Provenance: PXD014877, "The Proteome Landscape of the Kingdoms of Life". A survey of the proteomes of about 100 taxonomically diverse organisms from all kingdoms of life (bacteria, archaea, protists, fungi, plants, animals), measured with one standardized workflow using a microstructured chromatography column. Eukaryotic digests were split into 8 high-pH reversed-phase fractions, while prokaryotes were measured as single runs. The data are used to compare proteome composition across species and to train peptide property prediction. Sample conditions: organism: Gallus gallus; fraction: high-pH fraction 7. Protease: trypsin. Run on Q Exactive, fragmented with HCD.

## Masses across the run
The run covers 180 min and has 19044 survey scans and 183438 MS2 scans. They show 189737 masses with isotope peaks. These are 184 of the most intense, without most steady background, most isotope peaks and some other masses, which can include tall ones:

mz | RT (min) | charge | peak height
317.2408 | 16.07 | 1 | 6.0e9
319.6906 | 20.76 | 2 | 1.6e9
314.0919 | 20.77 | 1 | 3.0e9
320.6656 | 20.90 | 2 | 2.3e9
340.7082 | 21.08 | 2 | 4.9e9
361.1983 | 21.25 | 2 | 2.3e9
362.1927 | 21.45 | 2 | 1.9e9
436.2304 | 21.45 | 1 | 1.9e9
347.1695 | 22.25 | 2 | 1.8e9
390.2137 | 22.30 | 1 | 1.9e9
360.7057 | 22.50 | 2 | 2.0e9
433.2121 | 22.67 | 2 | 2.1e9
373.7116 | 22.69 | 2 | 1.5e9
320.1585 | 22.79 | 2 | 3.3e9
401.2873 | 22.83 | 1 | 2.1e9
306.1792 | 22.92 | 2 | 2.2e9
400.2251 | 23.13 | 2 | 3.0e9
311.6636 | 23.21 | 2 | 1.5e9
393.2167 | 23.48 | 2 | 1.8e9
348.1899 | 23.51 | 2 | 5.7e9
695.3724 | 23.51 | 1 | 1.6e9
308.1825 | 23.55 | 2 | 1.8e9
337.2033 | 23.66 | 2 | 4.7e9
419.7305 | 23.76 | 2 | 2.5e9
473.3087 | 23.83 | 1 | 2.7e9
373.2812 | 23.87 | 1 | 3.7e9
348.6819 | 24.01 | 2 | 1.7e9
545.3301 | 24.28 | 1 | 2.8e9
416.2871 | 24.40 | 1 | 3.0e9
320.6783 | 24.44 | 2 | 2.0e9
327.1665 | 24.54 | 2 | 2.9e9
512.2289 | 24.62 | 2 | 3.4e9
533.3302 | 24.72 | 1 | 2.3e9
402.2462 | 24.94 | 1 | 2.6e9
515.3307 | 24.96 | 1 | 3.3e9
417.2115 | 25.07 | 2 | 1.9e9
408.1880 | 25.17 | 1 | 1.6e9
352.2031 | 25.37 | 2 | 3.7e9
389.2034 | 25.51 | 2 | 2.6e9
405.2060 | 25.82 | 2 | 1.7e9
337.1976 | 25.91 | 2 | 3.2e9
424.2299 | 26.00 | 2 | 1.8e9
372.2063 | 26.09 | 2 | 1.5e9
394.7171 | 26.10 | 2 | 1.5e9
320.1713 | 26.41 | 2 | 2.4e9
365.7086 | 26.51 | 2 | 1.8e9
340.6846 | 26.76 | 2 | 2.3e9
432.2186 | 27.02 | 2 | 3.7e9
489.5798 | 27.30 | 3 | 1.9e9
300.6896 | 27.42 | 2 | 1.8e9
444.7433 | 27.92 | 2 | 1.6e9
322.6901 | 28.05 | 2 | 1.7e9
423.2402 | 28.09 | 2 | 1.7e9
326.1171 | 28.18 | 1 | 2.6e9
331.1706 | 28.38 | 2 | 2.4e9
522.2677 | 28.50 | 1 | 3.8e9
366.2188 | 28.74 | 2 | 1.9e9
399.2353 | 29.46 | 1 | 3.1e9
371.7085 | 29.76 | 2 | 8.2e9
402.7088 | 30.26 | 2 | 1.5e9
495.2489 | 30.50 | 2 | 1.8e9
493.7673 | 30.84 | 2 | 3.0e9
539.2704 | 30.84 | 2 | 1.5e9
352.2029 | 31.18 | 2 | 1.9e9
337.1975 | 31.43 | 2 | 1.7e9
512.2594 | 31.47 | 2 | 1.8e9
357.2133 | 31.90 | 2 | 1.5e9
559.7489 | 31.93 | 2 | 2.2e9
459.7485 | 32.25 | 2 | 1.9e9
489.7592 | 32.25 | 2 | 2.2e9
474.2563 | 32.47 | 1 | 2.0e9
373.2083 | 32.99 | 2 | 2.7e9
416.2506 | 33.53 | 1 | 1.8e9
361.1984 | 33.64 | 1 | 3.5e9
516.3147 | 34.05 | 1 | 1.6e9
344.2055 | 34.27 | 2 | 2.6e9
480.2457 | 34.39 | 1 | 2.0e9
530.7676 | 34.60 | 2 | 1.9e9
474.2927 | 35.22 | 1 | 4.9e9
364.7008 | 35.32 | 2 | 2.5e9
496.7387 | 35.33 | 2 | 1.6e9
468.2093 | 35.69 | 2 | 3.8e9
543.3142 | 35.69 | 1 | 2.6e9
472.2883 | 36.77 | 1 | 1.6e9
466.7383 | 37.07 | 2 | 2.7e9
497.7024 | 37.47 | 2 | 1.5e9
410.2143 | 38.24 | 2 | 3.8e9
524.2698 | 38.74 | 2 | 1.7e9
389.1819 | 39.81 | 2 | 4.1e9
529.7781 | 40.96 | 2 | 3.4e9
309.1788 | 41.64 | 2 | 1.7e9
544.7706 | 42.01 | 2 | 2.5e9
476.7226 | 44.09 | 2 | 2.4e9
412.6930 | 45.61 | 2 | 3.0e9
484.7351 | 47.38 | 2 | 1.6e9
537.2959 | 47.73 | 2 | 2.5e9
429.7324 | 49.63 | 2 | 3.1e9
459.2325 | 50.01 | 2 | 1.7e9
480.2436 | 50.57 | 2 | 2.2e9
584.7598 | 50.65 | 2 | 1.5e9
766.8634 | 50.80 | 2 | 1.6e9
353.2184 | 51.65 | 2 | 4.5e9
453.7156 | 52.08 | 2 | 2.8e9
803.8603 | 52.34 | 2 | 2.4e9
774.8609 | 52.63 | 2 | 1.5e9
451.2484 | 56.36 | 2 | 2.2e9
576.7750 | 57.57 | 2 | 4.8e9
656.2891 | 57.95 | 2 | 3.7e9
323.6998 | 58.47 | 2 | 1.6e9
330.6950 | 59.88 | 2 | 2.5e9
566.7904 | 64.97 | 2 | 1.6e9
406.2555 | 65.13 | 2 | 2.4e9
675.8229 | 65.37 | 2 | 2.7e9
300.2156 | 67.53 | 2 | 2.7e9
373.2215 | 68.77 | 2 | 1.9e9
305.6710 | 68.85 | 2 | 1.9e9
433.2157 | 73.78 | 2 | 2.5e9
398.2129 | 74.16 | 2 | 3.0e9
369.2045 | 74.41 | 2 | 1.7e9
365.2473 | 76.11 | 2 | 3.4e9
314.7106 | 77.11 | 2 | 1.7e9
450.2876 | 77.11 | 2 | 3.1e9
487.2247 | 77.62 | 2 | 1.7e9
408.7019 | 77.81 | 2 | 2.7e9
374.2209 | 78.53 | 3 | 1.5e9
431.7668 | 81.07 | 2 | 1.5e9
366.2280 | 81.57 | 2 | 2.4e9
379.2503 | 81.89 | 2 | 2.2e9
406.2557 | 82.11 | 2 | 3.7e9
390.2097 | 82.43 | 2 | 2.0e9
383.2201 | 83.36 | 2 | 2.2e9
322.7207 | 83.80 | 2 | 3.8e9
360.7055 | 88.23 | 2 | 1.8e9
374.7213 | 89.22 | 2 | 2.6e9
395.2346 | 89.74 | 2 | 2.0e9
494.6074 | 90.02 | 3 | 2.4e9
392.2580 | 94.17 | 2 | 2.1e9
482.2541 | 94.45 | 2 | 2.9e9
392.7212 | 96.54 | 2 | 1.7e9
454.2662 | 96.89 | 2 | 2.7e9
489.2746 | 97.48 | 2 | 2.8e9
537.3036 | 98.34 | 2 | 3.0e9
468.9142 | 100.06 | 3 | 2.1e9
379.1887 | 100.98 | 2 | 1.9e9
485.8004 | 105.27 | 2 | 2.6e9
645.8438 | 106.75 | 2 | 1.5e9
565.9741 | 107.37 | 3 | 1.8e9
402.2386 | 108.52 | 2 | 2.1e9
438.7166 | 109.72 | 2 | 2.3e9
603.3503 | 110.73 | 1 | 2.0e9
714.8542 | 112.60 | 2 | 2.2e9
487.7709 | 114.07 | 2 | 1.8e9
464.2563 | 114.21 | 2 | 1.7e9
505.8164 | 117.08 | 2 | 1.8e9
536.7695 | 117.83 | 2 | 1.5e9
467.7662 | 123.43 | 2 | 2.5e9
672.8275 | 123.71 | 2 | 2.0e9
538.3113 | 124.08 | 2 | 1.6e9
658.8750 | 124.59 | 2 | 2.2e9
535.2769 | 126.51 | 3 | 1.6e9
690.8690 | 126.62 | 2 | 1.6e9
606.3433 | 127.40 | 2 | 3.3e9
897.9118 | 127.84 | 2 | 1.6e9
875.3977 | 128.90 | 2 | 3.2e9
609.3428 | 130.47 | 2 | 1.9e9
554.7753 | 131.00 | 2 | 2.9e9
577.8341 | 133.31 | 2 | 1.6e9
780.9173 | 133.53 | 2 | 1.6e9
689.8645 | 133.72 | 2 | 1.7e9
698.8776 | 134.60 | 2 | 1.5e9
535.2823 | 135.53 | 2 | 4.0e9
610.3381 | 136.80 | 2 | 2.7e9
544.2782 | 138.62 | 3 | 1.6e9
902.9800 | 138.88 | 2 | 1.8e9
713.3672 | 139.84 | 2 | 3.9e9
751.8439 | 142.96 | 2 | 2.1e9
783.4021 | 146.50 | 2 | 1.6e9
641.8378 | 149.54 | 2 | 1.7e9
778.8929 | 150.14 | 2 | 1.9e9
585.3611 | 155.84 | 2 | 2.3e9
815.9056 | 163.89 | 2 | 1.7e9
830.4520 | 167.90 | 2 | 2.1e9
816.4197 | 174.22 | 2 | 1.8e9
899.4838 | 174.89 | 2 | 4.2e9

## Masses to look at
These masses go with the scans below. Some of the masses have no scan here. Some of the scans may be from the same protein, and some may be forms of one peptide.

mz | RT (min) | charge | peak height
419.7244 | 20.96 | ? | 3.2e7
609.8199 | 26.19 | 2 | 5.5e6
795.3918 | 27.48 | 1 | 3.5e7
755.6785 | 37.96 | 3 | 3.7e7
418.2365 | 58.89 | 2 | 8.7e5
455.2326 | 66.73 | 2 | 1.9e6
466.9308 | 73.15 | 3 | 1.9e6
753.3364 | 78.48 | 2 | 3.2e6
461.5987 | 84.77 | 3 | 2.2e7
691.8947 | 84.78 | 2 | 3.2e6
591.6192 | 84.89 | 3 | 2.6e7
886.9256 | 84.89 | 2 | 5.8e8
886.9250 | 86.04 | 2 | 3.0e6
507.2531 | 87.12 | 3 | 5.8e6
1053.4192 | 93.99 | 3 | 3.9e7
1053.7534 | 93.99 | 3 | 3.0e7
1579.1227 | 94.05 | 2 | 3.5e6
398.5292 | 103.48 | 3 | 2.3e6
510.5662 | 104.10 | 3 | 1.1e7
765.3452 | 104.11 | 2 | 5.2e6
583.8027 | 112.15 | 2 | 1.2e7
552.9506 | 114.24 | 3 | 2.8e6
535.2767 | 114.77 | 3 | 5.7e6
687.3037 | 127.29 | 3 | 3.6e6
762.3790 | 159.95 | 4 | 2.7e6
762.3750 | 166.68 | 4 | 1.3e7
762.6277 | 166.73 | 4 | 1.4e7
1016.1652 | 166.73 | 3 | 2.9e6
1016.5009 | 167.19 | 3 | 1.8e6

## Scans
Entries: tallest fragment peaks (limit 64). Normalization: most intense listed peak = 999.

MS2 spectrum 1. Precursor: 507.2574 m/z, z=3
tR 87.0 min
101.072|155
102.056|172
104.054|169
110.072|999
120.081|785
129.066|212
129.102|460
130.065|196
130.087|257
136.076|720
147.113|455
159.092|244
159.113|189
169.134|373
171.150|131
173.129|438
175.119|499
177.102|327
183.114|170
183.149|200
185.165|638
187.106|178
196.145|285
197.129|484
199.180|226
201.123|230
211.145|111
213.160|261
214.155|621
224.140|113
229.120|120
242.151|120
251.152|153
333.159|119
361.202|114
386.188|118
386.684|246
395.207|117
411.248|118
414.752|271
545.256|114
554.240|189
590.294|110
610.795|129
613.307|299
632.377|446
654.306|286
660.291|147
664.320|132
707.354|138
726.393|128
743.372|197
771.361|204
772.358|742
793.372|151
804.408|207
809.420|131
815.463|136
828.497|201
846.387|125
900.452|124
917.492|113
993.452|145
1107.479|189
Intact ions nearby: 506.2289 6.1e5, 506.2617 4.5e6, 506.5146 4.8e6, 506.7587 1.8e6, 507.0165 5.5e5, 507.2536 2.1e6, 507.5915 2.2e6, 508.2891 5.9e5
Peaks accounted for: 147.113 y1 +K; 545.256 y4 +C[+57.0215]HT; 846.387 y6 +K[+58.0055]D; 993.452 y7 +F; 1107.479 y8 +N; 554.240 y8++; 610.795 y9++ +L; 654.306 y10++ +S; 213.160 b2 +VL; 129.102 y1-H2O; 130.087 y1-NH3; 185.165 a2; 110.072 imm(H); 120.081 imm(F)
Proposed peptide: VLSLNFK[+58.0055]DC[+57.0215]HTK (likely, 75%)

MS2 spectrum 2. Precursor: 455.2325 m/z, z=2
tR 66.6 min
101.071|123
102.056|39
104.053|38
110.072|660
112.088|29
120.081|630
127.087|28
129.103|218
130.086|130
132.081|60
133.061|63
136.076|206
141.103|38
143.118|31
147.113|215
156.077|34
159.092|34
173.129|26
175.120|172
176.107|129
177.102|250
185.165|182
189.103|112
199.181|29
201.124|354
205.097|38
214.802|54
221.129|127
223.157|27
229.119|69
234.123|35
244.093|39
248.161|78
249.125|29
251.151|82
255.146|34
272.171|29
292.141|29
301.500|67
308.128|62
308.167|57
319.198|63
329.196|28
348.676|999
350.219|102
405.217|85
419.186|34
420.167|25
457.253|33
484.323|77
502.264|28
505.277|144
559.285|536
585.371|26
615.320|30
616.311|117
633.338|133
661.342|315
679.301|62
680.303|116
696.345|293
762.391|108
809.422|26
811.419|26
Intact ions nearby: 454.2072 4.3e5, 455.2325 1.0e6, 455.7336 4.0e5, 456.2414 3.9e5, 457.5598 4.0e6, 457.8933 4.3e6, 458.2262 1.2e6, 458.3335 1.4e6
Peaks accounted for: 175.120 y1 +R; 272.171 y2 +P; 329.196 y3 +G; 457.253 y4 +Q; 661.342 y6 +GF; 762.391 y7 +T; 249.125 b2 +FT; 255.146 y2-NH3; 221.129 a2; 101.071 imm(Q); 112.088 imm(R-NH3); 120.081 imm(F)
Proposed peptide: FTGFQGPR (very likely, 85%)

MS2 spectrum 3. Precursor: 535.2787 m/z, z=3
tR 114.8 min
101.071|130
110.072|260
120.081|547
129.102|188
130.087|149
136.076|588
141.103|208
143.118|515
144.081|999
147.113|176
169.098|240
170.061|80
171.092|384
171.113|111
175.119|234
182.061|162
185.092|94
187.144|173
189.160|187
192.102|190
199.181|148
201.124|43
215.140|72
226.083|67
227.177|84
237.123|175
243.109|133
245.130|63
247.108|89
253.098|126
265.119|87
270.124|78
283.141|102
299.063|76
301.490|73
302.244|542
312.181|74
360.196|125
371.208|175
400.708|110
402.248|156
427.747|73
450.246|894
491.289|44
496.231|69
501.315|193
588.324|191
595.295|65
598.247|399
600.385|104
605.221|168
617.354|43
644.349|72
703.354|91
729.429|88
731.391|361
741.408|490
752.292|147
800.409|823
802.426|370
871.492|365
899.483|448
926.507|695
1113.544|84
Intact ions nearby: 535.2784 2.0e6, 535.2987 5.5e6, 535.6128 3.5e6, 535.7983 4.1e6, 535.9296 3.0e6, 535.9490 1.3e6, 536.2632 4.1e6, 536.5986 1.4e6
Peaks accounted for: 175.119 y1 +R; 312.181 y2 +H; 588.324 y4 +YL; 703.354 y5 +D; 800.409 y6 +P; 400.708 y6++; 1113.544 y9 +NQA; 265.119 b2 +YT; 491.289 b4 +LL; 247.108 b2-H2O; 360.196 b3-H2O; 237.123 a2; 101.071 imm(Q); 110.072 imm(H); 136.076 imm(Y)
Proposed peptide: YTLLNQAPDYLHR (near certain, 99%)

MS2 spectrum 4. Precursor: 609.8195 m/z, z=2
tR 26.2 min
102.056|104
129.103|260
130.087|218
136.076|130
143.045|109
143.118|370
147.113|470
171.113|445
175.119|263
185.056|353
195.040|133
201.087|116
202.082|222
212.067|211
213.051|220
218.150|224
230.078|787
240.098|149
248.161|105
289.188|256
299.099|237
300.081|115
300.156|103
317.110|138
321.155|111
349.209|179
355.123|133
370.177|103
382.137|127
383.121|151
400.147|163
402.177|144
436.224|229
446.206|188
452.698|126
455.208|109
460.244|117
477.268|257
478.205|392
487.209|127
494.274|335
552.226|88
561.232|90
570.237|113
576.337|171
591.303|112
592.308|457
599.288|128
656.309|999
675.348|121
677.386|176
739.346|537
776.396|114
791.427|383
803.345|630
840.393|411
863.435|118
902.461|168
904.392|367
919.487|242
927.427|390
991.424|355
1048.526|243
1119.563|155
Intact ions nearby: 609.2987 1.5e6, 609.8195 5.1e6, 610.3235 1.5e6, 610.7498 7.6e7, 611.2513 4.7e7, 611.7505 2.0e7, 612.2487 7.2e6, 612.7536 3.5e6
Peaks accounted for: 147.113 y1 +K; 248.161 y2 +T; 349.209 y3 +T; 477.268 y4 +Q; 576.337 y5 +V; 677.386 y6 +T; 791.427 y7 +N; 919.487 y8 +Q; 460.244 y8++; 1048.526 y9 +E; 1119.563 y10 +A; 171.113 b2 +VA; 300.156 b3 +E; 129.103 y1-H2O; 130.087 y1-NH3; 902.461 y8-NH3; 143.118 a2; 102.056 imm(E)
Proposed peptide: VAEQNTVQTTK (near certain, 99%)

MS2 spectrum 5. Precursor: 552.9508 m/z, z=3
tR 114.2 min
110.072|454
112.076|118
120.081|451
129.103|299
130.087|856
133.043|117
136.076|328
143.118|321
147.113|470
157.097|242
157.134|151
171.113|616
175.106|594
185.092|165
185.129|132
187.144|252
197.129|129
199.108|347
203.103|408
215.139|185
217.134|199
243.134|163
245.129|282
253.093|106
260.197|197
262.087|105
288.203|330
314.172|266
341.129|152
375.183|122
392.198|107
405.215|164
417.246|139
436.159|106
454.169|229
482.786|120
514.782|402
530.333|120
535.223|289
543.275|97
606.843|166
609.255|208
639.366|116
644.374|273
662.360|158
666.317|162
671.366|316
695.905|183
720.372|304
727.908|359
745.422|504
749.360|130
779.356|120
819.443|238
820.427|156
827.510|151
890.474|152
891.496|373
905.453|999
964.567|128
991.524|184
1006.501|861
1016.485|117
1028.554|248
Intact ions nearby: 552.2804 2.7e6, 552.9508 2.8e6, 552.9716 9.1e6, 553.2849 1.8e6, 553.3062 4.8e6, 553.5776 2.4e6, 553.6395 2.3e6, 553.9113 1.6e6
Peaks accounted for: 147.113 y1 +K; 260.197 y2 +L; 720.372 y6; 819.443 y7 +V; 890.474 y8 +A; 991.524 y9 +T; 253.093 b2 +HD; 454.169 b4 +NS; 666.317 b6 +VI; 129.103 y1-H2O; 130.087 y1-NH3; 436.159 b4-H2O; 535.223 b5-H2O; 749.360 b7-H2O; 375.183 b7-H2O++; 110.072 imm(H)
Proposed peptide: HDNSVITAVNNMTLK (near certain, 99%)

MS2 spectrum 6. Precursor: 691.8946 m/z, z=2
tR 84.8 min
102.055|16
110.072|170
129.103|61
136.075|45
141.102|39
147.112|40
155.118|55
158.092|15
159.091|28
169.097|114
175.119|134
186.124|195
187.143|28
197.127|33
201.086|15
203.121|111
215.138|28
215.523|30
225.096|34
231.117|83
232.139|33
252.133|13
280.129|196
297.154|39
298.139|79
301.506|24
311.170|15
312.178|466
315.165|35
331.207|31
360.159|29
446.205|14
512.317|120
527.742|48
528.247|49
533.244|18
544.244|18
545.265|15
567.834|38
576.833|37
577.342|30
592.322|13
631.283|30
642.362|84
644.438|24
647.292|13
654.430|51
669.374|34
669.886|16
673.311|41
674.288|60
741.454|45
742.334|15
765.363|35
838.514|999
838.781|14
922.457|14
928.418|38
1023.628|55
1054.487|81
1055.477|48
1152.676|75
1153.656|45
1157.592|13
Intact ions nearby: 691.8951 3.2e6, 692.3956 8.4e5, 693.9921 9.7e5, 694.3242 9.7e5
Peaks accounted for: 175.119 y1 +R; 232.139 y2 +G; 331.207 y3 +V; 654.430 y6 +PLL; 741.454 y7 +S; 838.514 y8 +P; 1023.628 y9 +K[+57.0215]; 512.317 y9++; 1152.676 y10 +E; 576.833 y10++; 642.362 y11++ +M; 231.117 b2 +VM; 360.159 b3 +E; 545.265 b4 +K[+57.0215]; 158.092 y1-NH3; 567.834 y10-H2O++; 528.247 b4-NH3; 922.457 b8-NH3; 203.121 a2; 297.154 int. EK[+57.0215]-H2O; 315.165 int. EK[+57.0215]; 446.205 int. MEK[+57.0215]; 102.055 imm(E)
Proposed peptide: VMEK[+57.0215]PSPLLVGR (very likely, 90%)

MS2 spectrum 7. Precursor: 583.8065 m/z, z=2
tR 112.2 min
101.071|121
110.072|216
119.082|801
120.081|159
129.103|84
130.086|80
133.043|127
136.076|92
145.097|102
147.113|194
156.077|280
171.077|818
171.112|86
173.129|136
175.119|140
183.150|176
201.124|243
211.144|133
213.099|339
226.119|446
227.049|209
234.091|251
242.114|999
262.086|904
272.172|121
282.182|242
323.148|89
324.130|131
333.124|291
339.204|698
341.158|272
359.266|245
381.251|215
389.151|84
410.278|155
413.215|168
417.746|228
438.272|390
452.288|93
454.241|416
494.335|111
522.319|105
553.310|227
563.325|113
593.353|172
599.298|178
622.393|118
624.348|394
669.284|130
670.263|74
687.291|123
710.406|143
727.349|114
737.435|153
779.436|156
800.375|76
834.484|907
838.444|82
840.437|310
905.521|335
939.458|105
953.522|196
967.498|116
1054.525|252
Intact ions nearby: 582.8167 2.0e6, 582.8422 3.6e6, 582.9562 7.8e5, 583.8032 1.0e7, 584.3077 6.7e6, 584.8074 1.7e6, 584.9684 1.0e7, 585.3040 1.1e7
Peaks accounted for: 156.077 y1 +H; 213.099 y2 +G; 341.158 y3 +Q; 454.241 y4 +L; 553.310 y5 +V; 624.348 y6 +A; 737.435 y7 +L; 834.484 y8 +P; 417.746 y8++; 905.521 y9 +A; 262.086 b2 +TC[+57.0215]; 333.124 b3 +A; 323.148 y3-H2O; 324.130 y3-NH3; 234.091 a2; 282.182 int. APL; 381.251 int. PLAV; 494.335 int. PLAVL; 622.393 int. PLAVLQ; 101.071 imm(Q); 110.072 imm(H); 133.043 imm(C(cam))
Proposed peptide: TC[+57.0215]APLAVLQGH (very likely, 90%)

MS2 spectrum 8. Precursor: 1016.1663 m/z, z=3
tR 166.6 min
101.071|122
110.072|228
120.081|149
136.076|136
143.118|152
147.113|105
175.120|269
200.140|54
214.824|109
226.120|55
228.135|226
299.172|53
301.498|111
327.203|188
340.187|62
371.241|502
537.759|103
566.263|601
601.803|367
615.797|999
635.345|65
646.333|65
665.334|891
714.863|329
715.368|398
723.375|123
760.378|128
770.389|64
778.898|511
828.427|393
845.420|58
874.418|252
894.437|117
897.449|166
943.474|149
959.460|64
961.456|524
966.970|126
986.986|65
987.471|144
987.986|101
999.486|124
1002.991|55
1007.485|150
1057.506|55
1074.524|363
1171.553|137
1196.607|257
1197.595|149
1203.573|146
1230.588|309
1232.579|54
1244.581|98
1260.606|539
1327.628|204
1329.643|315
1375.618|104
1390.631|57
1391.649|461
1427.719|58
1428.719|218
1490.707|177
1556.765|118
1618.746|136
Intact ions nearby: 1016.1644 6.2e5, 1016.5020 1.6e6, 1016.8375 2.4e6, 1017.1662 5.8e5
Peaks accounted for: 175.120 y1 +R; 371.241 y3 +PV; 646.333 y5 +M[+15.9949]Q; 760.378 y6 +N; 874.418 y7 +N; 961.456 y8 +S; 1074.524 y9 +L; 1203.573 y10 +E; 1260.606 y11 +G; 1391.649 y12 +M; 1490.707 y13 +V; 1618.746 y14 +Q; 845.420 b8; 959.460 b9 +N; 537.759 b10++ +D; 566.263 b11++ +G; 1230.588 b12 +V; 615.797 b12++; 1329.643 b13 +V; 665.334 b13++; 1428.719 b14 +V; 714.863 b14++; 1556.765 b15 +Q; 778.898 b15++; 828.427 b16++ +V; 986.986 b19++ +MGE; 897.449 y8-CH4SO; 1057.506 y9-NH3; 1196.607 y11-CH4SO; 770.389 b15-NH3++; 200.140 int. LN-CO; 226.120 int. QP; 228.135 int. LN; 327.203 int. VVQ; 101.071 imm(Q); 110.072 imm(H); 715.368 b14++ isotope
Proposed peptide: HVDAHATLNDGVVVQVMGELSNNM[+15.9949]QPVR (near certain, 99%)

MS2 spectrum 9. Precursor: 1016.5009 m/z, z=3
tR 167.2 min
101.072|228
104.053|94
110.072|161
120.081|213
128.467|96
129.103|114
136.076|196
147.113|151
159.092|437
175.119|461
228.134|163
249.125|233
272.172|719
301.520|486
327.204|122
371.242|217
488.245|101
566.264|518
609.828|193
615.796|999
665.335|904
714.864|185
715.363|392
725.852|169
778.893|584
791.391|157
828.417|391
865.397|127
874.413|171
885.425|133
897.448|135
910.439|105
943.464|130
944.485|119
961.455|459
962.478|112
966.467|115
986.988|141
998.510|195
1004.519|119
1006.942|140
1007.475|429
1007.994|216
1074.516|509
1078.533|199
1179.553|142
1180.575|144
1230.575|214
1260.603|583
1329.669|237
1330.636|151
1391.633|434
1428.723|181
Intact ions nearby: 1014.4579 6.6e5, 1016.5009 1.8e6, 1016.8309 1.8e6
Peaks accounted for: 175.119 y1 +R; 371.242 y3 +PV; 874.413 y7; 961.455 y8 +S; 1260.603 y11 +GEL; 1391.633 y12 +M; 1074.516 b10; 566.264 b11++ +G; 1230.575 b12 +V; 615.796 b12++; 1329.669 b13 +V; 665.335 b13++; 1428.723 b14 +V; 714.864 b14++; 778.893 b15++ +Q; 828.417 b16++ +V; 986.988 b19++ +MGE; 885.425 b17-NH3++; 1078.533 b21-NH3++; 228.134 int. LN; 327.204 int. VVQ; 101.072 imm(Q); 104.053 imm(M); 110.072 imm(H); 715.363 b14++ isotope
Proposed peptide: HVDAHATLNDGVVVQVMGELSNNM[+15.9949]QPVR via the M+1 peak (very likely, 90%)

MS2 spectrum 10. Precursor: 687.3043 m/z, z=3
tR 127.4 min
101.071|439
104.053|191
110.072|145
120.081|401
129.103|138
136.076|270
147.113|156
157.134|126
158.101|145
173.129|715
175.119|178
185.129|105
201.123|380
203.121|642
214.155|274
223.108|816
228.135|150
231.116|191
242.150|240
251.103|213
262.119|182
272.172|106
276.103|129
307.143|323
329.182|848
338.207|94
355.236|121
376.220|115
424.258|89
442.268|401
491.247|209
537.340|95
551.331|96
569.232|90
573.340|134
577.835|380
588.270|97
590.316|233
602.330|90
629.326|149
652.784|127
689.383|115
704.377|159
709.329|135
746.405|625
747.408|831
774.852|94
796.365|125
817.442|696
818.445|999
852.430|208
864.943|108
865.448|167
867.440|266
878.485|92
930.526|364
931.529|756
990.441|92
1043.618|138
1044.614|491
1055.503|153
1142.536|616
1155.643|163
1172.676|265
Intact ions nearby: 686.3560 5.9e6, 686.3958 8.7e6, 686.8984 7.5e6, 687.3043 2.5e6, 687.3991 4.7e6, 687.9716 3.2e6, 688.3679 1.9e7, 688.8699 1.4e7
Peaks accounted for: 147.113 y1 +K; 307.143 y2 +C[+57.0215]; 569.232 y4 +FD; 796.365 y7 +GAV; 990.441 y9 +GH; 588.270 y11++ +GQ; 652.784 y12++ +E; 709.329 y13++ +I; 774.852 y14++ +M; 251.103 b2 +SY; 129.103 y1-H2O; 223.108 a2; 101.071 imm(Q); 104.053 imm(M); 110.072 imm(H); 120.081 imm(F); 136.076 imm(Y)
Proposed peptide: SYFNMIEGQGHGAVFDC[+57.0215]K (near certain, 99%)
Looks chimeric with: MVSGMYMGELVR, 2+, precursor 686.83. Ions: 175.119 y1; 231.116 b2; 704.377 y6; 867.440 y7; 1055.503 y9; 1142.536 y10

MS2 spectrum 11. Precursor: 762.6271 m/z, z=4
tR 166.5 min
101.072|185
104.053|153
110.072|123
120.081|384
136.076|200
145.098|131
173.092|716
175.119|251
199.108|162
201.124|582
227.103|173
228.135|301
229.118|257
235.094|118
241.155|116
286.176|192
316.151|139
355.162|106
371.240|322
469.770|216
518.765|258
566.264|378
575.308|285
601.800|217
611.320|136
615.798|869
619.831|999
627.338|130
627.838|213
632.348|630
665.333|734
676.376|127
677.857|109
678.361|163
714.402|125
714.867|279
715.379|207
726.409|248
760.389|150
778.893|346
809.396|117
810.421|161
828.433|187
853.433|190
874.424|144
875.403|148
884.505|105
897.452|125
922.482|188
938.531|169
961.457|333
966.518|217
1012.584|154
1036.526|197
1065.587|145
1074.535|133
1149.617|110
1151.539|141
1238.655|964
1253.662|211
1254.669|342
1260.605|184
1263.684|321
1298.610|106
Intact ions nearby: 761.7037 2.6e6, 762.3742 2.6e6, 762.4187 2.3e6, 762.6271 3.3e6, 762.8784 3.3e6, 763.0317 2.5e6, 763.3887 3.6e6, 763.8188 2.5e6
Peaks accounted for: 175.119 y1 +R; 371.240 y3 +PV; 760.389 y6 +NM[+15.9949]Q; 874.424 y7 +N; 961.457 y8 +S; 1074.535 y9 +L; 1260.605 y11 +GE; 316.151 b6++; 566.264 b11++; 615.798 b12++ +V; 665.333 b13++ +V; 714.867 b14++ +V; 778.893 b15++ +Q; 828.433 b16++ +V; 810.421 y7-CH4SO; 897.452 y8-CH4SO; 286.176 int. ATL; 101.072 imm(Q); 104.053 imm(M); 110.072 imm(H)
Proposed peptide: HVDAHATLNDGVVVQVMGELSNNM[+15.9949]QPVR via the M+1 peak (near certain, 99%)

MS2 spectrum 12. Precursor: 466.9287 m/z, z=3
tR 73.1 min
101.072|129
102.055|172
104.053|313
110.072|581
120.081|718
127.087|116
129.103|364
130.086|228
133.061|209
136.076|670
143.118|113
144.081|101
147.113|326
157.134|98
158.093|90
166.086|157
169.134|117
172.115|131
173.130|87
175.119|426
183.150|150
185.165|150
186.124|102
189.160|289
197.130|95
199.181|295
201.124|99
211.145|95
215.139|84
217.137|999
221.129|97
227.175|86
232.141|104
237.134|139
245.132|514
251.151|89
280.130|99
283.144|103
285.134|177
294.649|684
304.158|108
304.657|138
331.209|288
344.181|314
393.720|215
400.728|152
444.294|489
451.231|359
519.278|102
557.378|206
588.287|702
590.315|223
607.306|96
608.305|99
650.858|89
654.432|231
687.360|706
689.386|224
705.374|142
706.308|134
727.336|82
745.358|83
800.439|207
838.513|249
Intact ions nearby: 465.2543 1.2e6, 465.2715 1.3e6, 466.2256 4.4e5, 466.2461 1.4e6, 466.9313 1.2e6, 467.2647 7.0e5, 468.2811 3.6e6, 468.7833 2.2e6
Relative to scan 6, this peptide measures about 15.99 Da heavier. Recurring here: that scan's y1, y2, y3, y6 and y8.
Peaks accounted for: 175.119 y1 +R; 232.141 y2 +G; 331.209 y3 +V; 444.294 y4 +L; 557.378 y5 +L; 654.432 y6 +P; 838.513 y8 +PS; 745.358 b6; 158.093 y1-NH3; 102.055 imm(E); 104.053 imm(M)
Proposed peptide: VM[+15.9949]EK[+57.0215]PSPLLVGR (toss-up, 50%); else [+57.0215]-VM[+15.9949]EKPSPLLVGR (long shot, 15%); else VM[+15.9949]E[+57.0215]KPSPLLVGR (long shot, 5%)
The doubt is over which residue is modified.

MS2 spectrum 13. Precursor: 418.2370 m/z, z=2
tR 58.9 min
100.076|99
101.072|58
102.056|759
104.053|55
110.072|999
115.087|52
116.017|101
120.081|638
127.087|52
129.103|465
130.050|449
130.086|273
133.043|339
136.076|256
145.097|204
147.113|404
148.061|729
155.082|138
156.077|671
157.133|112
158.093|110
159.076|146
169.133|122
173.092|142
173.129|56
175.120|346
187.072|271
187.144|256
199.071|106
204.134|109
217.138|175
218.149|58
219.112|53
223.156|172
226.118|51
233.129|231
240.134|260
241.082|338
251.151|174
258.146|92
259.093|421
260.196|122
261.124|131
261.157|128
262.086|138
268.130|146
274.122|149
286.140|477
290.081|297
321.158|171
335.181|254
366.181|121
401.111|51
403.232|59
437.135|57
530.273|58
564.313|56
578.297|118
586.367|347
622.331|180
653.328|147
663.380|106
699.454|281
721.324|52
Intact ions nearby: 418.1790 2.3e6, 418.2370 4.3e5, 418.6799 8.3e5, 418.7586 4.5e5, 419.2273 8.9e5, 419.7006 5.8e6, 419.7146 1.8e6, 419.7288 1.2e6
Peaks accounted for: no ion series assigned
Proposed peptide: no confident match

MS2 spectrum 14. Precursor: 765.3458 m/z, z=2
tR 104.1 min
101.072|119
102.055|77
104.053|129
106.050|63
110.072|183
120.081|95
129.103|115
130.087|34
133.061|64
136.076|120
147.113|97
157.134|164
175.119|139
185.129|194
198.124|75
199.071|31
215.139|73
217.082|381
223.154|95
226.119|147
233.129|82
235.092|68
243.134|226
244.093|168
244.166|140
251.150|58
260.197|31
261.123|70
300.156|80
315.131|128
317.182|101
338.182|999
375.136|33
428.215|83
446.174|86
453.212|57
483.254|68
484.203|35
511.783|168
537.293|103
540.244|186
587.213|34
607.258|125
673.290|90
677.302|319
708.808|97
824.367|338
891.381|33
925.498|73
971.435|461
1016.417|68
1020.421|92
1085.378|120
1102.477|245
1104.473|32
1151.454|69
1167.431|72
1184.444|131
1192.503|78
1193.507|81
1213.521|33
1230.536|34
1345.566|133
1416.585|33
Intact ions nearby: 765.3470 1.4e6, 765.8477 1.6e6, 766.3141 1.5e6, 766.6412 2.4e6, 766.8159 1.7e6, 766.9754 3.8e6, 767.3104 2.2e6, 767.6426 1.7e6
Peaks accounted for: 175.119 y1 +R; 338.182 y2 +Y; 453.212 y3 +D; 540.244 y4 +S; 677.302 y5 +H; 824.367 y6 +F; 971.435 y7 +F; 1102.477 y8 +M; 1230.536 y9 +Q; 1345.566 y10 +D; 673.290 y10++; 1416.585 y11 +A; 708.808 y11++; 185.129 b2 +IA; 300.156 b3 +D; 428.215 b4 +Q; 1192.503 b10; 1213.521 y9-NH3; 607.258 y9-NH3++; 157.134 a2; 244.093 int. DQ; 315.131 int. ADQ; 375.136 int. DQM; 446.174 int. ADQM; 101.072 imm(Q); 104.053 imm(M); 110.072 imm(H); 120.081 imm(F); 136.076 imm(Y); 1193.507 b10 isotope
Proposed peptide: IADQMFFHSDYR (near certain, 99%)

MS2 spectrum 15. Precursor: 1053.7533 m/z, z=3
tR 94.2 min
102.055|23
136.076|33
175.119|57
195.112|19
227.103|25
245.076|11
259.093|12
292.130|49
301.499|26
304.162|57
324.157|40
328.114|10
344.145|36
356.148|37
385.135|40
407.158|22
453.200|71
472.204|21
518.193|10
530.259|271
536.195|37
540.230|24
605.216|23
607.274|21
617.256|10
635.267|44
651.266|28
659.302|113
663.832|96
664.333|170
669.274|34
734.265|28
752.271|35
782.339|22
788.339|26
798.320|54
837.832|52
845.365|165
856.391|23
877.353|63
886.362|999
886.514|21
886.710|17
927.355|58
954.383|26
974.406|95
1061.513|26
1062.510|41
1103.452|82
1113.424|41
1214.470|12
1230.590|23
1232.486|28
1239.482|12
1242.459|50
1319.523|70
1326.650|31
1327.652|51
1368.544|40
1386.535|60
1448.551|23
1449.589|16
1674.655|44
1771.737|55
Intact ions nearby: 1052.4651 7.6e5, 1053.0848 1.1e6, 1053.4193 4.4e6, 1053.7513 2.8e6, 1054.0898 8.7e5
Peaks accounted for: 175.119 y1 +R; 304.162 y2 +E; 530.259 y4 +PE; 659.302 y5 +E; 788.339 y6 +E; 845.365 y7 +G; 974.406 y8 +E; 1103.452 y9 +E; 1232.486 y10 +E; 1319.523 y11 +S; 1448.551 y12 +E; 1674.655 y14 +PE; 837.832 y14++; 1771.737 y15 +P; 886.362 y15++; 292.130 b2 +YQ; 407.158 b3 +D; 536.195 b4 +E; 635.267 b5 +V; 782.339 b6 +F; 954.383 b8 +GD; 1386.535 b12; 1214.470 y10-H2O; 651.266 y11-H2O++; 877.353 y15-H2O++; 518.193 b4-H2O; 617.256 b5-H2O; 1239.482 b11-H2O; 1368.544 b12-H2O; 607.274 a5; 195.112 int. PP; 227.103 int. EP; 245.076 int. DE; 259.093 int. EE; 324.157 int. EPP; 344.145 int. DEV; 356.148 int. PEE; 453.200 int. EPPE; 472.204 int. QDEV; 540.230 int. PPEES; 669.274 int. PPEESE; 102.055 imm(E); 136.076 imm(Y)
Proposed peptide: YQDEVFGDSDTEPPEESEEEGEEPEER via the M+2 peak (near certain, 99%)

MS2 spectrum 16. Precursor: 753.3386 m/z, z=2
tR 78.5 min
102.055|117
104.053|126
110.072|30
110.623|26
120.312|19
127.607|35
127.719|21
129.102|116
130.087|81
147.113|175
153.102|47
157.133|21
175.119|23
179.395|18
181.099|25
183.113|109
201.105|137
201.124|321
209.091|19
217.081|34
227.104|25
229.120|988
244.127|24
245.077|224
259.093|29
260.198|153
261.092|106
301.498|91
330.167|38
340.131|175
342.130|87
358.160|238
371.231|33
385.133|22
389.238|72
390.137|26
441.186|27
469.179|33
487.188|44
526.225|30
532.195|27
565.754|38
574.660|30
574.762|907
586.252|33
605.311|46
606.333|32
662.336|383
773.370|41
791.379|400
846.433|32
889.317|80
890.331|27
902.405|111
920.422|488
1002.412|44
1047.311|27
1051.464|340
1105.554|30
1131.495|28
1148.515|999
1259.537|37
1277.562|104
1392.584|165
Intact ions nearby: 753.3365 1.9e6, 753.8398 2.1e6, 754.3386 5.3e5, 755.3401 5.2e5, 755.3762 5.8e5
Peaks accounted for: 147.113 y1 +K; 260.198 y2 +L; 389.238 y3 +E; 605.311 y5 +SE; 662.336 y6 +G; 791.379 y7 +E; 920.422 y8 +E; 1051.464 y9 +M; 526.225 y9++; 1148.515 y10 +P; 574.762 y10++; 1277.562 y11 +E; 1392.584 y12 +D; 229.120 b2 +ID; 358.160 b3 +E; 586.252 b5 +PM; 129.102 y1-H2O; 130.087 y1-NH3; 371.231 y3-H2O; 773.370 y7-H2O; 902.405 y8-H2O; 1131.495 y10-NH3; 565.754 y10-H2O++; 1259.537 y11-H2O; 201.124 a2; 330.167 a3; 209.091 int. EP-H2O; 217.081 int. SE; 227.104 int. EP; 245.077 int. DE; 259.093 int. EE; 261.092 int. ME; 342.130 int. DEP; 487.188 int. EPME; 102.055 imm(E); 104.053 imm(M)
Proposed peptide: IDEPMEEGSEELK (near certain, 99%)

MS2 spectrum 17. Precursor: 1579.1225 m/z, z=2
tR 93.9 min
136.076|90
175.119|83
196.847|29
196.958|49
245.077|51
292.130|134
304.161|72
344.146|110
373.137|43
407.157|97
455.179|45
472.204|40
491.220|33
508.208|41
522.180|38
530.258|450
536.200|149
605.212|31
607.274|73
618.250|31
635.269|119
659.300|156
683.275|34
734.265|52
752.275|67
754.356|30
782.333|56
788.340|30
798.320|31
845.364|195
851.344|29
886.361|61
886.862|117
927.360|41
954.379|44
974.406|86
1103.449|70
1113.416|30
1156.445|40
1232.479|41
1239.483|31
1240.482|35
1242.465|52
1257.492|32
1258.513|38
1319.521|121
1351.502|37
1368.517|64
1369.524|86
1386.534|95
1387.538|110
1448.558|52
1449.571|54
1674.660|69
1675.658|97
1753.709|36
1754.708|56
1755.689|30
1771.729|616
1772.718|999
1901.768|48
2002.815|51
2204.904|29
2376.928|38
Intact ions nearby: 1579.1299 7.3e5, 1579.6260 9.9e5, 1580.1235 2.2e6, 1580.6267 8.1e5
Peaks accounted for: 175.119 y1 +R; 304.161 y2 +E; 530.258 y4 +PE; 659.300 y5 +E; 788.340 y6 +E; 845.364 y7 +G; 974.406 y8 +E; 1103.449 y9 +E; 1319.521 y11 +SE; 1448.558 y12 +E; 1674.660 y14 +PE; 1771.729 y15 +P; 886.361 y15++; 292.130 b2 +YQ; 407.157 b3 +D; 536.200 b4 +E; 635.269 b5 +V; 782.333 b6 +F; 954.379 b8 +GD; 1156.445 b10 +SD; 1257.492 b11 +T; 1386.534 b12 +E; 1753.709 y15-H2O; 1239.483 b11-H2O; 1368.517 b12-H2O; 607.274 a5; 245.077 int. DE; 344.146 int. DEV; 373.137 int. QDE; 472.204 int. QDEV; 136.076 imm(Y); 886.862 y15++ isotope; 1240.482 b11-H2O isotope; 1369.524 b12-H2O isotope; 1387.538 b12 isotope; 1449.571 y12 isotope; 1675.658 y14 isotope; 1754.708 y15-H2O isotope; 1772.718 y15 isotope
Proposed peptide: YQDEVFGDSDTEPPEESEEEGEEPEER (near certain, 99%)

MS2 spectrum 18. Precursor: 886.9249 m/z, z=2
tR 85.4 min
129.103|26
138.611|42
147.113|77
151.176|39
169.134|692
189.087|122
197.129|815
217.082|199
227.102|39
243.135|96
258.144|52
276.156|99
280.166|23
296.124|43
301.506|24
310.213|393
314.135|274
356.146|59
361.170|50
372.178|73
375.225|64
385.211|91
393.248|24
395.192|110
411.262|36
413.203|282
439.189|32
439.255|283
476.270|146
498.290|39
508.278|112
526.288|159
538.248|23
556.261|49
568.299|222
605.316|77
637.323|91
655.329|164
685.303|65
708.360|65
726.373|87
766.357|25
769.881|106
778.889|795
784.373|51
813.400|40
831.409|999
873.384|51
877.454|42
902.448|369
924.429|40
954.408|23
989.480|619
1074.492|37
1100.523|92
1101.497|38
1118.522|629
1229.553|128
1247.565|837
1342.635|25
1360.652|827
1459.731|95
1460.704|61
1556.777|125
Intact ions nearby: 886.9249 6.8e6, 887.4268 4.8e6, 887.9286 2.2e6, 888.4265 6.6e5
Peaks accounted for: 147.113 y1 +K; 276.156 y2 +E; 375.225 y3 +V; 476.270 y4 +T; 605.316 y5 +E; 831.409 y7 +PE; 902.448 y8 +A; 989.480 y9 +S; 1118.522 y10 +E; 1247.565 y11 +E; 1360.652 y12 +L; 1459.731 y13 +V; 1556.777 y14 +P; 778.889 y14++; 217.082 b2 +SE; 314.135 b3 +P; 413.203 b4 +V; 526.288 b5 +L; 655.329 b6 +E; 784.373 b7 +E; 129.103 y1-H2O; 258.144 y2-H2O; 813.400 y7-H2O; 1101.497 y10-NH3; 1229.553 y11-H2O; 1342.635 y12-H2O; 769.881 y14-H2O++; 296.124 b3-H2O; 395.192 b4-H2O; 508.278 b5-H2O; 637.323 b6-H2O; 766.357 b7-H2O; 924.429 b9-H2O; 189.087 a2; 385.211 a4; 498.290 a5; 169.134 int. PV-CO; 197.129 int. PV; 227.102 int. EP; 243.135 int. LE; 310.213 int. PVL; 356.146 int. PEE; 372.178 int. LEE; 439.255 int. EPVL; 556.261 int. PEETV; 568.299 int. PVLEE; 685.303 int. PEETVE
Proposed peptide: SEPVLEESAPEETVEK (near certain, 99%)

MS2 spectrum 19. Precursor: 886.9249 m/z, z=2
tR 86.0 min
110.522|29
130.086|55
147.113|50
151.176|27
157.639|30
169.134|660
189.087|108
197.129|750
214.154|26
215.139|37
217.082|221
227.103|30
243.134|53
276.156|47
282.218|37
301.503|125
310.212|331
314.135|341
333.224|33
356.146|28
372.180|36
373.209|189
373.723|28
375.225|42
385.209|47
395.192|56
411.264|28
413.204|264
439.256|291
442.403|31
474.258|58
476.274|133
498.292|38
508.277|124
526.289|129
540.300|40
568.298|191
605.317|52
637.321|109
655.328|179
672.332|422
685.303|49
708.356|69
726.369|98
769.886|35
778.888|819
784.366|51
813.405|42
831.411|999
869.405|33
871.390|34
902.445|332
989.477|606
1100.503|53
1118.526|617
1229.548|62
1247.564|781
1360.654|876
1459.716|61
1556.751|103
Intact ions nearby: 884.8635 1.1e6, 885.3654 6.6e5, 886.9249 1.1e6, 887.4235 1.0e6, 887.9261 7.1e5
Same precursor as scan 18. The peaks in common include that scan's y8, y9, y10, y11, y12, y13, y14 and y14++.
Peaks accounted for: 147.113 y1 +K; 276.156 y2 +E; 375.225 y3 +V; 476.274 y4 +T; 605.317 y5 +E; 831.411 y7 +PE; 902.445 y8 +A; 989.477 y9 +S; 1118.526 y10 +E; 1247.564 y11 +E; 1360.654 y12 +L; 1459.716 y13 +V; 1556.751 y14 +P; 778.888 y14++; 217.082 b2 +SE; 314.135 b3 +P; 413.204 b4 +V; 526.289 b5 +L; 655.328 b6 +E; 784.366 b7 +E; 871.390 b8 +S; 130.086 y1-NH3; 813.405 y7-H2O; 1100.503 y10-H2O; 1229.548 y11-H2O; 769.886 y14-H2O++; 395.192 b4-H2O; 508.277 b5-H2O; 637.321 b6-H2O; 189.087 a2; 385.209 a4; 498.292 a5; 169.134 int. PV-CO; 197.129 int. PV; 215.139 int. LE-CO; 227.103 int. EP; 243.134 int. LE; 310.212 int. PVL; 356.146 int. PEE; 372.180 int. LEE; 439.256 int. EPVL; 568.298 int. PVLEE; 685.303 int. PEETVE
Proposed peptide: SEPVLEESAPEETVEK (near certain, 99%)

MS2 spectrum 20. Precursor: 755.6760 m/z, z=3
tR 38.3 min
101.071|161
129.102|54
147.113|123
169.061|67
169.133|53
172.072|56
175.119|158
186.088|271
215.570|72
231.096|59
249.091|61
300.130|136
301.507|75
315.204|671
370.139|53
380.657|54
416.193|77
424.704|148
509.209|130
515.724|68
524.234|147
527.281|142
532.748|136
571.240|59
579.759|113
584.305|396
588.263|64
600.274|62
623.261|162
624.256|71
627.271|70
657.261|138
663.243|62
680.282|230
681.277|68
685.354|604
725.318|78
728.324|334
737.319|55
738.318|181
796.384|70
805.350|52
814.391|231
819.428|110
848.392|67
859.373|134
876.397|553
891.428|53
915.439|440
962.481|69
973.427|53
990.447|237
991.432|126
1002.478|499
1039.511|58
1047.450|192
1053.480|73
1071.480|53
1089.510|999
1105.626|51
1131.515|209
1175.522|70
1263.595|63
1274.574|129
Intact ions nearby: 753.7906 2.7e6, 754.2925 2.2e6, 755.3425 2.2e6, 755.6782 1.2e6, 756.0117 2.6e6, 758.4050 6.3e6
Peaks accounted for: no ion series assigned
Proposed peptide: unidentified

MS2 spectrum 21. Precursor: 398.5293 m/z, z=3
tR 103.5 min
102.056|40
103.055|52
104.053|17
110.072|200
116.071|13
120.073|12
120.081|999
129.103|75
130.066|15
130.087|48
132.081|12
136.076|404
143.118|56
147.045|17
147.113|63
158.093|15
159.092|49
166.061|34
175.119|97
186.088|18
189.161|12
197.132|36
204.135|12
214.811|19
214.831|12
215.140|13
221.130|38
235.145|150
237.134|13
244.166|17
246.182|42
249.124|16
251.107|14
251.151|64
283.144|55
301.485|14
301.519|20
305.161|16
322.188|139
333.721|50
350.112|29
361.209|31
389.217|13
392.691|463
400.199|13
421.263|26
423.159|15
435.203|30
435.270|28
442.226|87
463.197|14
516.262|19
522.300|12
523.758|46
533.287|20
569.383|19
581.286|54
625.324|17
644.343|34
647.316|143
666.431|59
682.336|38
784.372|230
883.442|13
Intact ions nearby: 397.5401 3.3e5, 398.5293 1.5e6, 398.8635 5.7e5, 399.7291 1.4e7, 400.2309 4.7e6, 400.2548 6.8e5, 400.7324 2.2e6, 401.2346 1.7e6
Peaks accounted for: 175.119 y1 +R; 322.188 y2 +F; 435.270 y3 +I; 647.316 y5 +N[-17.0265]D; 784.372 y6 +H; 392.691 y6++; 883.442 y7 +V; 442.226 y7++; 523.758 y8++ +Y; 158.093 y1-NH3; 305.161 y2-NH3; 283.144 a2; 237.134 int. VH; 350.112 int. HN[-17.0265]D; 400.199 int. YVH; 463.197 int. HN[-17.0265]DI; 110.072 imm(H); 120.081 imm(F); 136.076 imm(Y)
Proposed peptide: FYVHN[-17.0265]DIFR (likely, 75%)

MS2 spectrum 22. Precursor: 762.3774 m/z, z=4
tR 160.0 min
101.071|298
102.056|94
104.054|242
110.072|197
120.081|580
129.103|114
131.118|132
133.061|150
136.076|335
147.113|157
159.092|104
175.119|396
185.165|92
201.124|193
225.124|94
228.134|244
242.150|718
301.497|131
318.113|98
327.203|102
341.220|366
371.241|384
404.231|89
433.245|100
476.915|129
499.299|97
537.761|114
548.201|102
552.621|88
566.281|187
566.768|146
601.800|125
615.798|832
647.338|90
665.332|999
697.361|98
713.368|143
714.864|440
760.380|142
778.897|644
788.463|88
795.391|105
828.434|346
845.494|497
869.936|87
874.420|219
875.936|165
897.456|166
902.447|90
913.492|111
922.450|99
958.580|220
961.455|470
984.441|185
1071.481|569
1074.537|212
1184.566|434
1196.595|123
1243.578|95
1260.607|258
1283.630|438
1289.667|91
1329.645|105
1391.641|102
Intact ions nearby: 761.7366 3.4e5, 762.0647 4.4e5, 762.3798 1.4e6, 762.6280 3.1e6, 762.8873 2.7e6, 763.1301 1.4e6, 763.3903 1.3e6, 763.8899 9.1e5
Same neutral mass as scan 8, at another charge, but 7 min earlier. The peaks in common include that scan's y1, y3, y6, y7, y8, y9, y11 and y12.
Peaks accounted for: 175.119 y1 +R; 371.241 y3 +PV; 499.299 y4 +Q; 760.380 y6 +NM[+15.9949]; 874.420 y7 +N; 961.455 y8 +S; 1074.537 y9 +L; 1260.607 y11 +GE; 1391.641 y12 +M; 615.798 b12++; 1329.645 b13 +V; 665.332 b13++; 714.864 b14++ +V; 476.915 b14+++; 778.897 b15++ +Q; 828.434 b16++ +V; 552.621 b16+++; 897.456 y8-CH4SO; 1243.578 y11-NH3; 201.124 int. LS; 228.134 int. LN; 318.113 int. MGE; 327.203 int. VVQ; 101.071 imm(Q); 102.056 imm(E); 104.054 imm(M); 110.072 imm(H)
Proposed peptide: HVDAHATLNDGVVVQVMGELSNNM[+15.9949]QPVR (near certain, 99%)
Looks chimeric with: LQVISDFDMTLSR, 2+, precursor 762.89. Ions: 242.150 b2; 341.220 b3; 984.441 y8; 1071.481 y9; 1184.566 y10; 1283.630 y11

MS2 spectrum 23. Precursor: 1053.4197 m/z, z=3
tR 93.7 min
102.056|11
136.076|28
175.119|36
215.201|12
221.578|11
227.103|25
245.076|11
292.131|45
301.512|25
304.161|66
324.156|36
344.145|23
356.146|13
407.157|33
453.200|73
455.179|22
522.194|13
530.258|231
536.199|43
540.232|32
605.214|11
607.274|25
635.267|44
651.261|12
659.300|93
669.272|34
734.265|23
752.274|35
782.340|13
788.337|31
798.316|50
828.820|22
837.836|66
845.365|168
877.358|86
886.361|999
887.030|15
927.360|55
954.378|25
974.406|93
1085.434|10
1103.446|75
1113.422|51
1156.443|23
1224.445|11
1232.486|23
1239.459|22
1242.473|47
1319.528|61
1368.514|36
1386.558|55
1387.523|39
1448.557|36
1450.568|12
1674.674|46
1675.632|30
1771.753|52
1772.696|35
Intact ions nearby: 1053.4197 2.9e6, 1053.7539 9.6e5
Peaks accounted for: 175.119 y1 +R; 304.161 y2 +E; 530.258 y4 +PE; 659.300 y5 +E; 788.337 y6 +E; 845.365 y7 +G; 974.406 y8 +E; 1103.446 y9 +E; 1232.486 y10 +E; 1319.528 y11 +S; 1448.557 y12 +E; 1674.674 y14 +PE; 837.836 y14++; 886.361 y15++ +P; 292.131 b2 +YQ; 407.157 b3 +D; 536.199 b4 +E; 635.267 b5 +V; 782.340 b6 +F; 954.378 b8 +GD; 1156.443 b10 +SD; 1085.434 y9-H2O; 651.261 y11-H2O++; 828.820 y14-H2O++; 877.358 y15-H2O++; 1368.514 b12-H2O; 607.274 a5; 227.103 int. EP; 245.076 int. DE; 324.156 int. EPP; 344.145 int. DEV; 356.146 int. PEE; 453.200 int. EPPE; 540.232 int. PPEES; 669.272 int. PPEESE; 102.056 imm(E); 136.076 imm(Y)
Proposed peptide: YQDEVFGDSDTEPPEESEEEGEEPEER via the M+1 peak (near certain, 99%)

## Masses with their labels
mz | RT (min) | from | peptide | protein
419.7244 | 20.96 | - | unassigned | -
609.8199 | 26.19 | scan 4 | VAEQNTVQTTK | PHIP
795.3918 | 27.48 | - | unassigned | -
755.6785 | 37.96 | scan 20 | unassigned | -
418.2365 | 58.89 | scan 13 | unassigned | -
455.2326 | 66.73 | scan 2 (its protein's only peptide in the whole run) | FTGFQGPR | ZGRF1 (rests on one peptide)
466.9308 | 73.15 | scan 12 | VM[+15.9949]EK[+57.0215]PSPLLVGR (uncertain) | Ras GTPase-activating protein-binding protein 1 (Q5ZMN1) (or a close relative), if the peptide is right
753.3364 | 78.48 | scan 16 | IDEPMEEGSEELK | PHIP
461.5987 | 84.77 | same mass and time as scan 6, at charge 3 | VMEK[+57.0215]PSPLLVGR | Ras GTPase-activating protein-binding protein 1 (Q5ZMN1) (or a close relative)
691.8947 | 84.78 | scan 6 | VMEK[+57.0215]PSPLLVGR | Ras GTPase-activating protein-binding protein 1 (Q5ZMN1) (or a close relative)
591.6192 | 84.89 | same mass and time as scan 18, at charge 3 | SEPVLEESAPEETVEK | Ras GTPase-activating protein-binding protein 1 (Q5ZMN1)
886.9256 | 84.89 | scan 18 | SEPVLEESAPEETVEK | Ras GTPase-activating protein-binding protein 1 (Q5ZMN1)
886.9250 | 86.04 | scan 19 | SEPVLEESAPEETVEK | Ras GTPase-activating protein-binding protein 1 (Q5ZMN1)
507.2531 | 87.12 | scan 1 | VLSLNFK[+58.0055]DC[+57.0215]HTK (uncertain) | Ras GTPase-activating protein-binding protein 1 (Q5ZMN1), if the peptide is right
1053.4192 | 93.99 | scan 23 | YQDEVFGDSDTEPPEESEEEGEEPEER via the M+1 peak | Ras GTPase-activating protein-binding protein 1 (Q5ZMN1)
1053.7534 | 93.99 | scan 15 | YQDEVFGDSDTEPPEESEEEGEEPEER via the M+2 peak | Ras GTPase-activating protein-binding protein 1 (Q5ZMN1)
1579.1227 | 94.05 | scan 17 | YQDEVFGDSDTEPPEESEEEGEEPEER | Ras GTPase-activating protein-binding protein 1 (Q5ZMN1)
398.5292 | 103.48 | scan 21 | FYVHN[-17.0265]DIFR (uncertain) | Ras GTPase-activating protein-binding protein 1 (Q5ZMN1), if the peptide is right
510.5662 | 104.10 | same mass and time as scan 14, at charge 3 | IADQMFFHSDYR | PHIP
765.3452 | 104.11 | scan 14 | IADQMFFHSDYR | PHIP
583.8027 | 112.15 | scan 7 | TC[+57.0215]APLAVLQGH | PHIP
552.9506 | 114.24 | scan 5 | HDNSVITAVNNMTLK | PHIP
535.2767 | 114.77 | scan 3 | YTLLNQAPDYLHR | Ras GTPase-activating protein-binding protein 1 (Q5ZMN1)
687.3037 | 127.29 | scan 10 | SYFNMIEGQGHGAVFDC[+57.0215]K | PHIP
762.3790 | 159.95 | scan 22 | HVDAHATLNDGVVVQVMGELSNNM[+15.9949]QPVR | Ras GTPase-activating protein-binding protein 1 (Q5ZMN1)
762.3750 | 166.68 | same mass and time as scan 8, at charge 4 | HVDAHATLNDGVVVQVMGELSNNM[+15.9949]QPVR | Ras GTPase-activating protein-binding protein 1 (Q5ZMN1)
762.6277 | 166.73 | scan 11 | HVDAHATLNDGVVVQVMGELSNNM[+15.9949]QPVR via the M+1 peak | Ras GTPase-activating protein-binding protein 1 (Q5ZMN1)
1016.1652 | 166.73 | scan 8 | HVDAHATLNDGVVVQVMGELSNNM[+15.9949]QPVR | Ras GTPase-activating protein-binding protein 1 (Q5ZMN1)
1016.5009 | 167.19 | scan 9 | HVDAHATLNDGVVVQVMGELSNNM[+15.9949]QPVR via the M+1 peak | Ras GTPase-activating protein-binding protein 1 (Q5ZMN1)

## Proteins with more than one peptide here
- Scans 3, 6, 8, 9, 11, 15, 17, 18, 19, 22 and 23: 5 peptides of Ras GTPase-activating protein-binding protein 1 (RCJMB04_1j5, Q5ZMN1). These scans cover residues 2-13, 20-32, 79-106, 133-159 and 214-229 of its 472 residues. 1 of the peptides could also come from a close relative. Scans 1, 12 and 21 may belong here too.
- Scans 4, 5, 7, 10, 14 and 16: 6 peptides of PH-interacting protein (PHIP, F1NXP9). These scans cover residues 258-268, 437-451, 506-523, 554-565, 1675-1685 and 1750-1762 of its 1823 residues.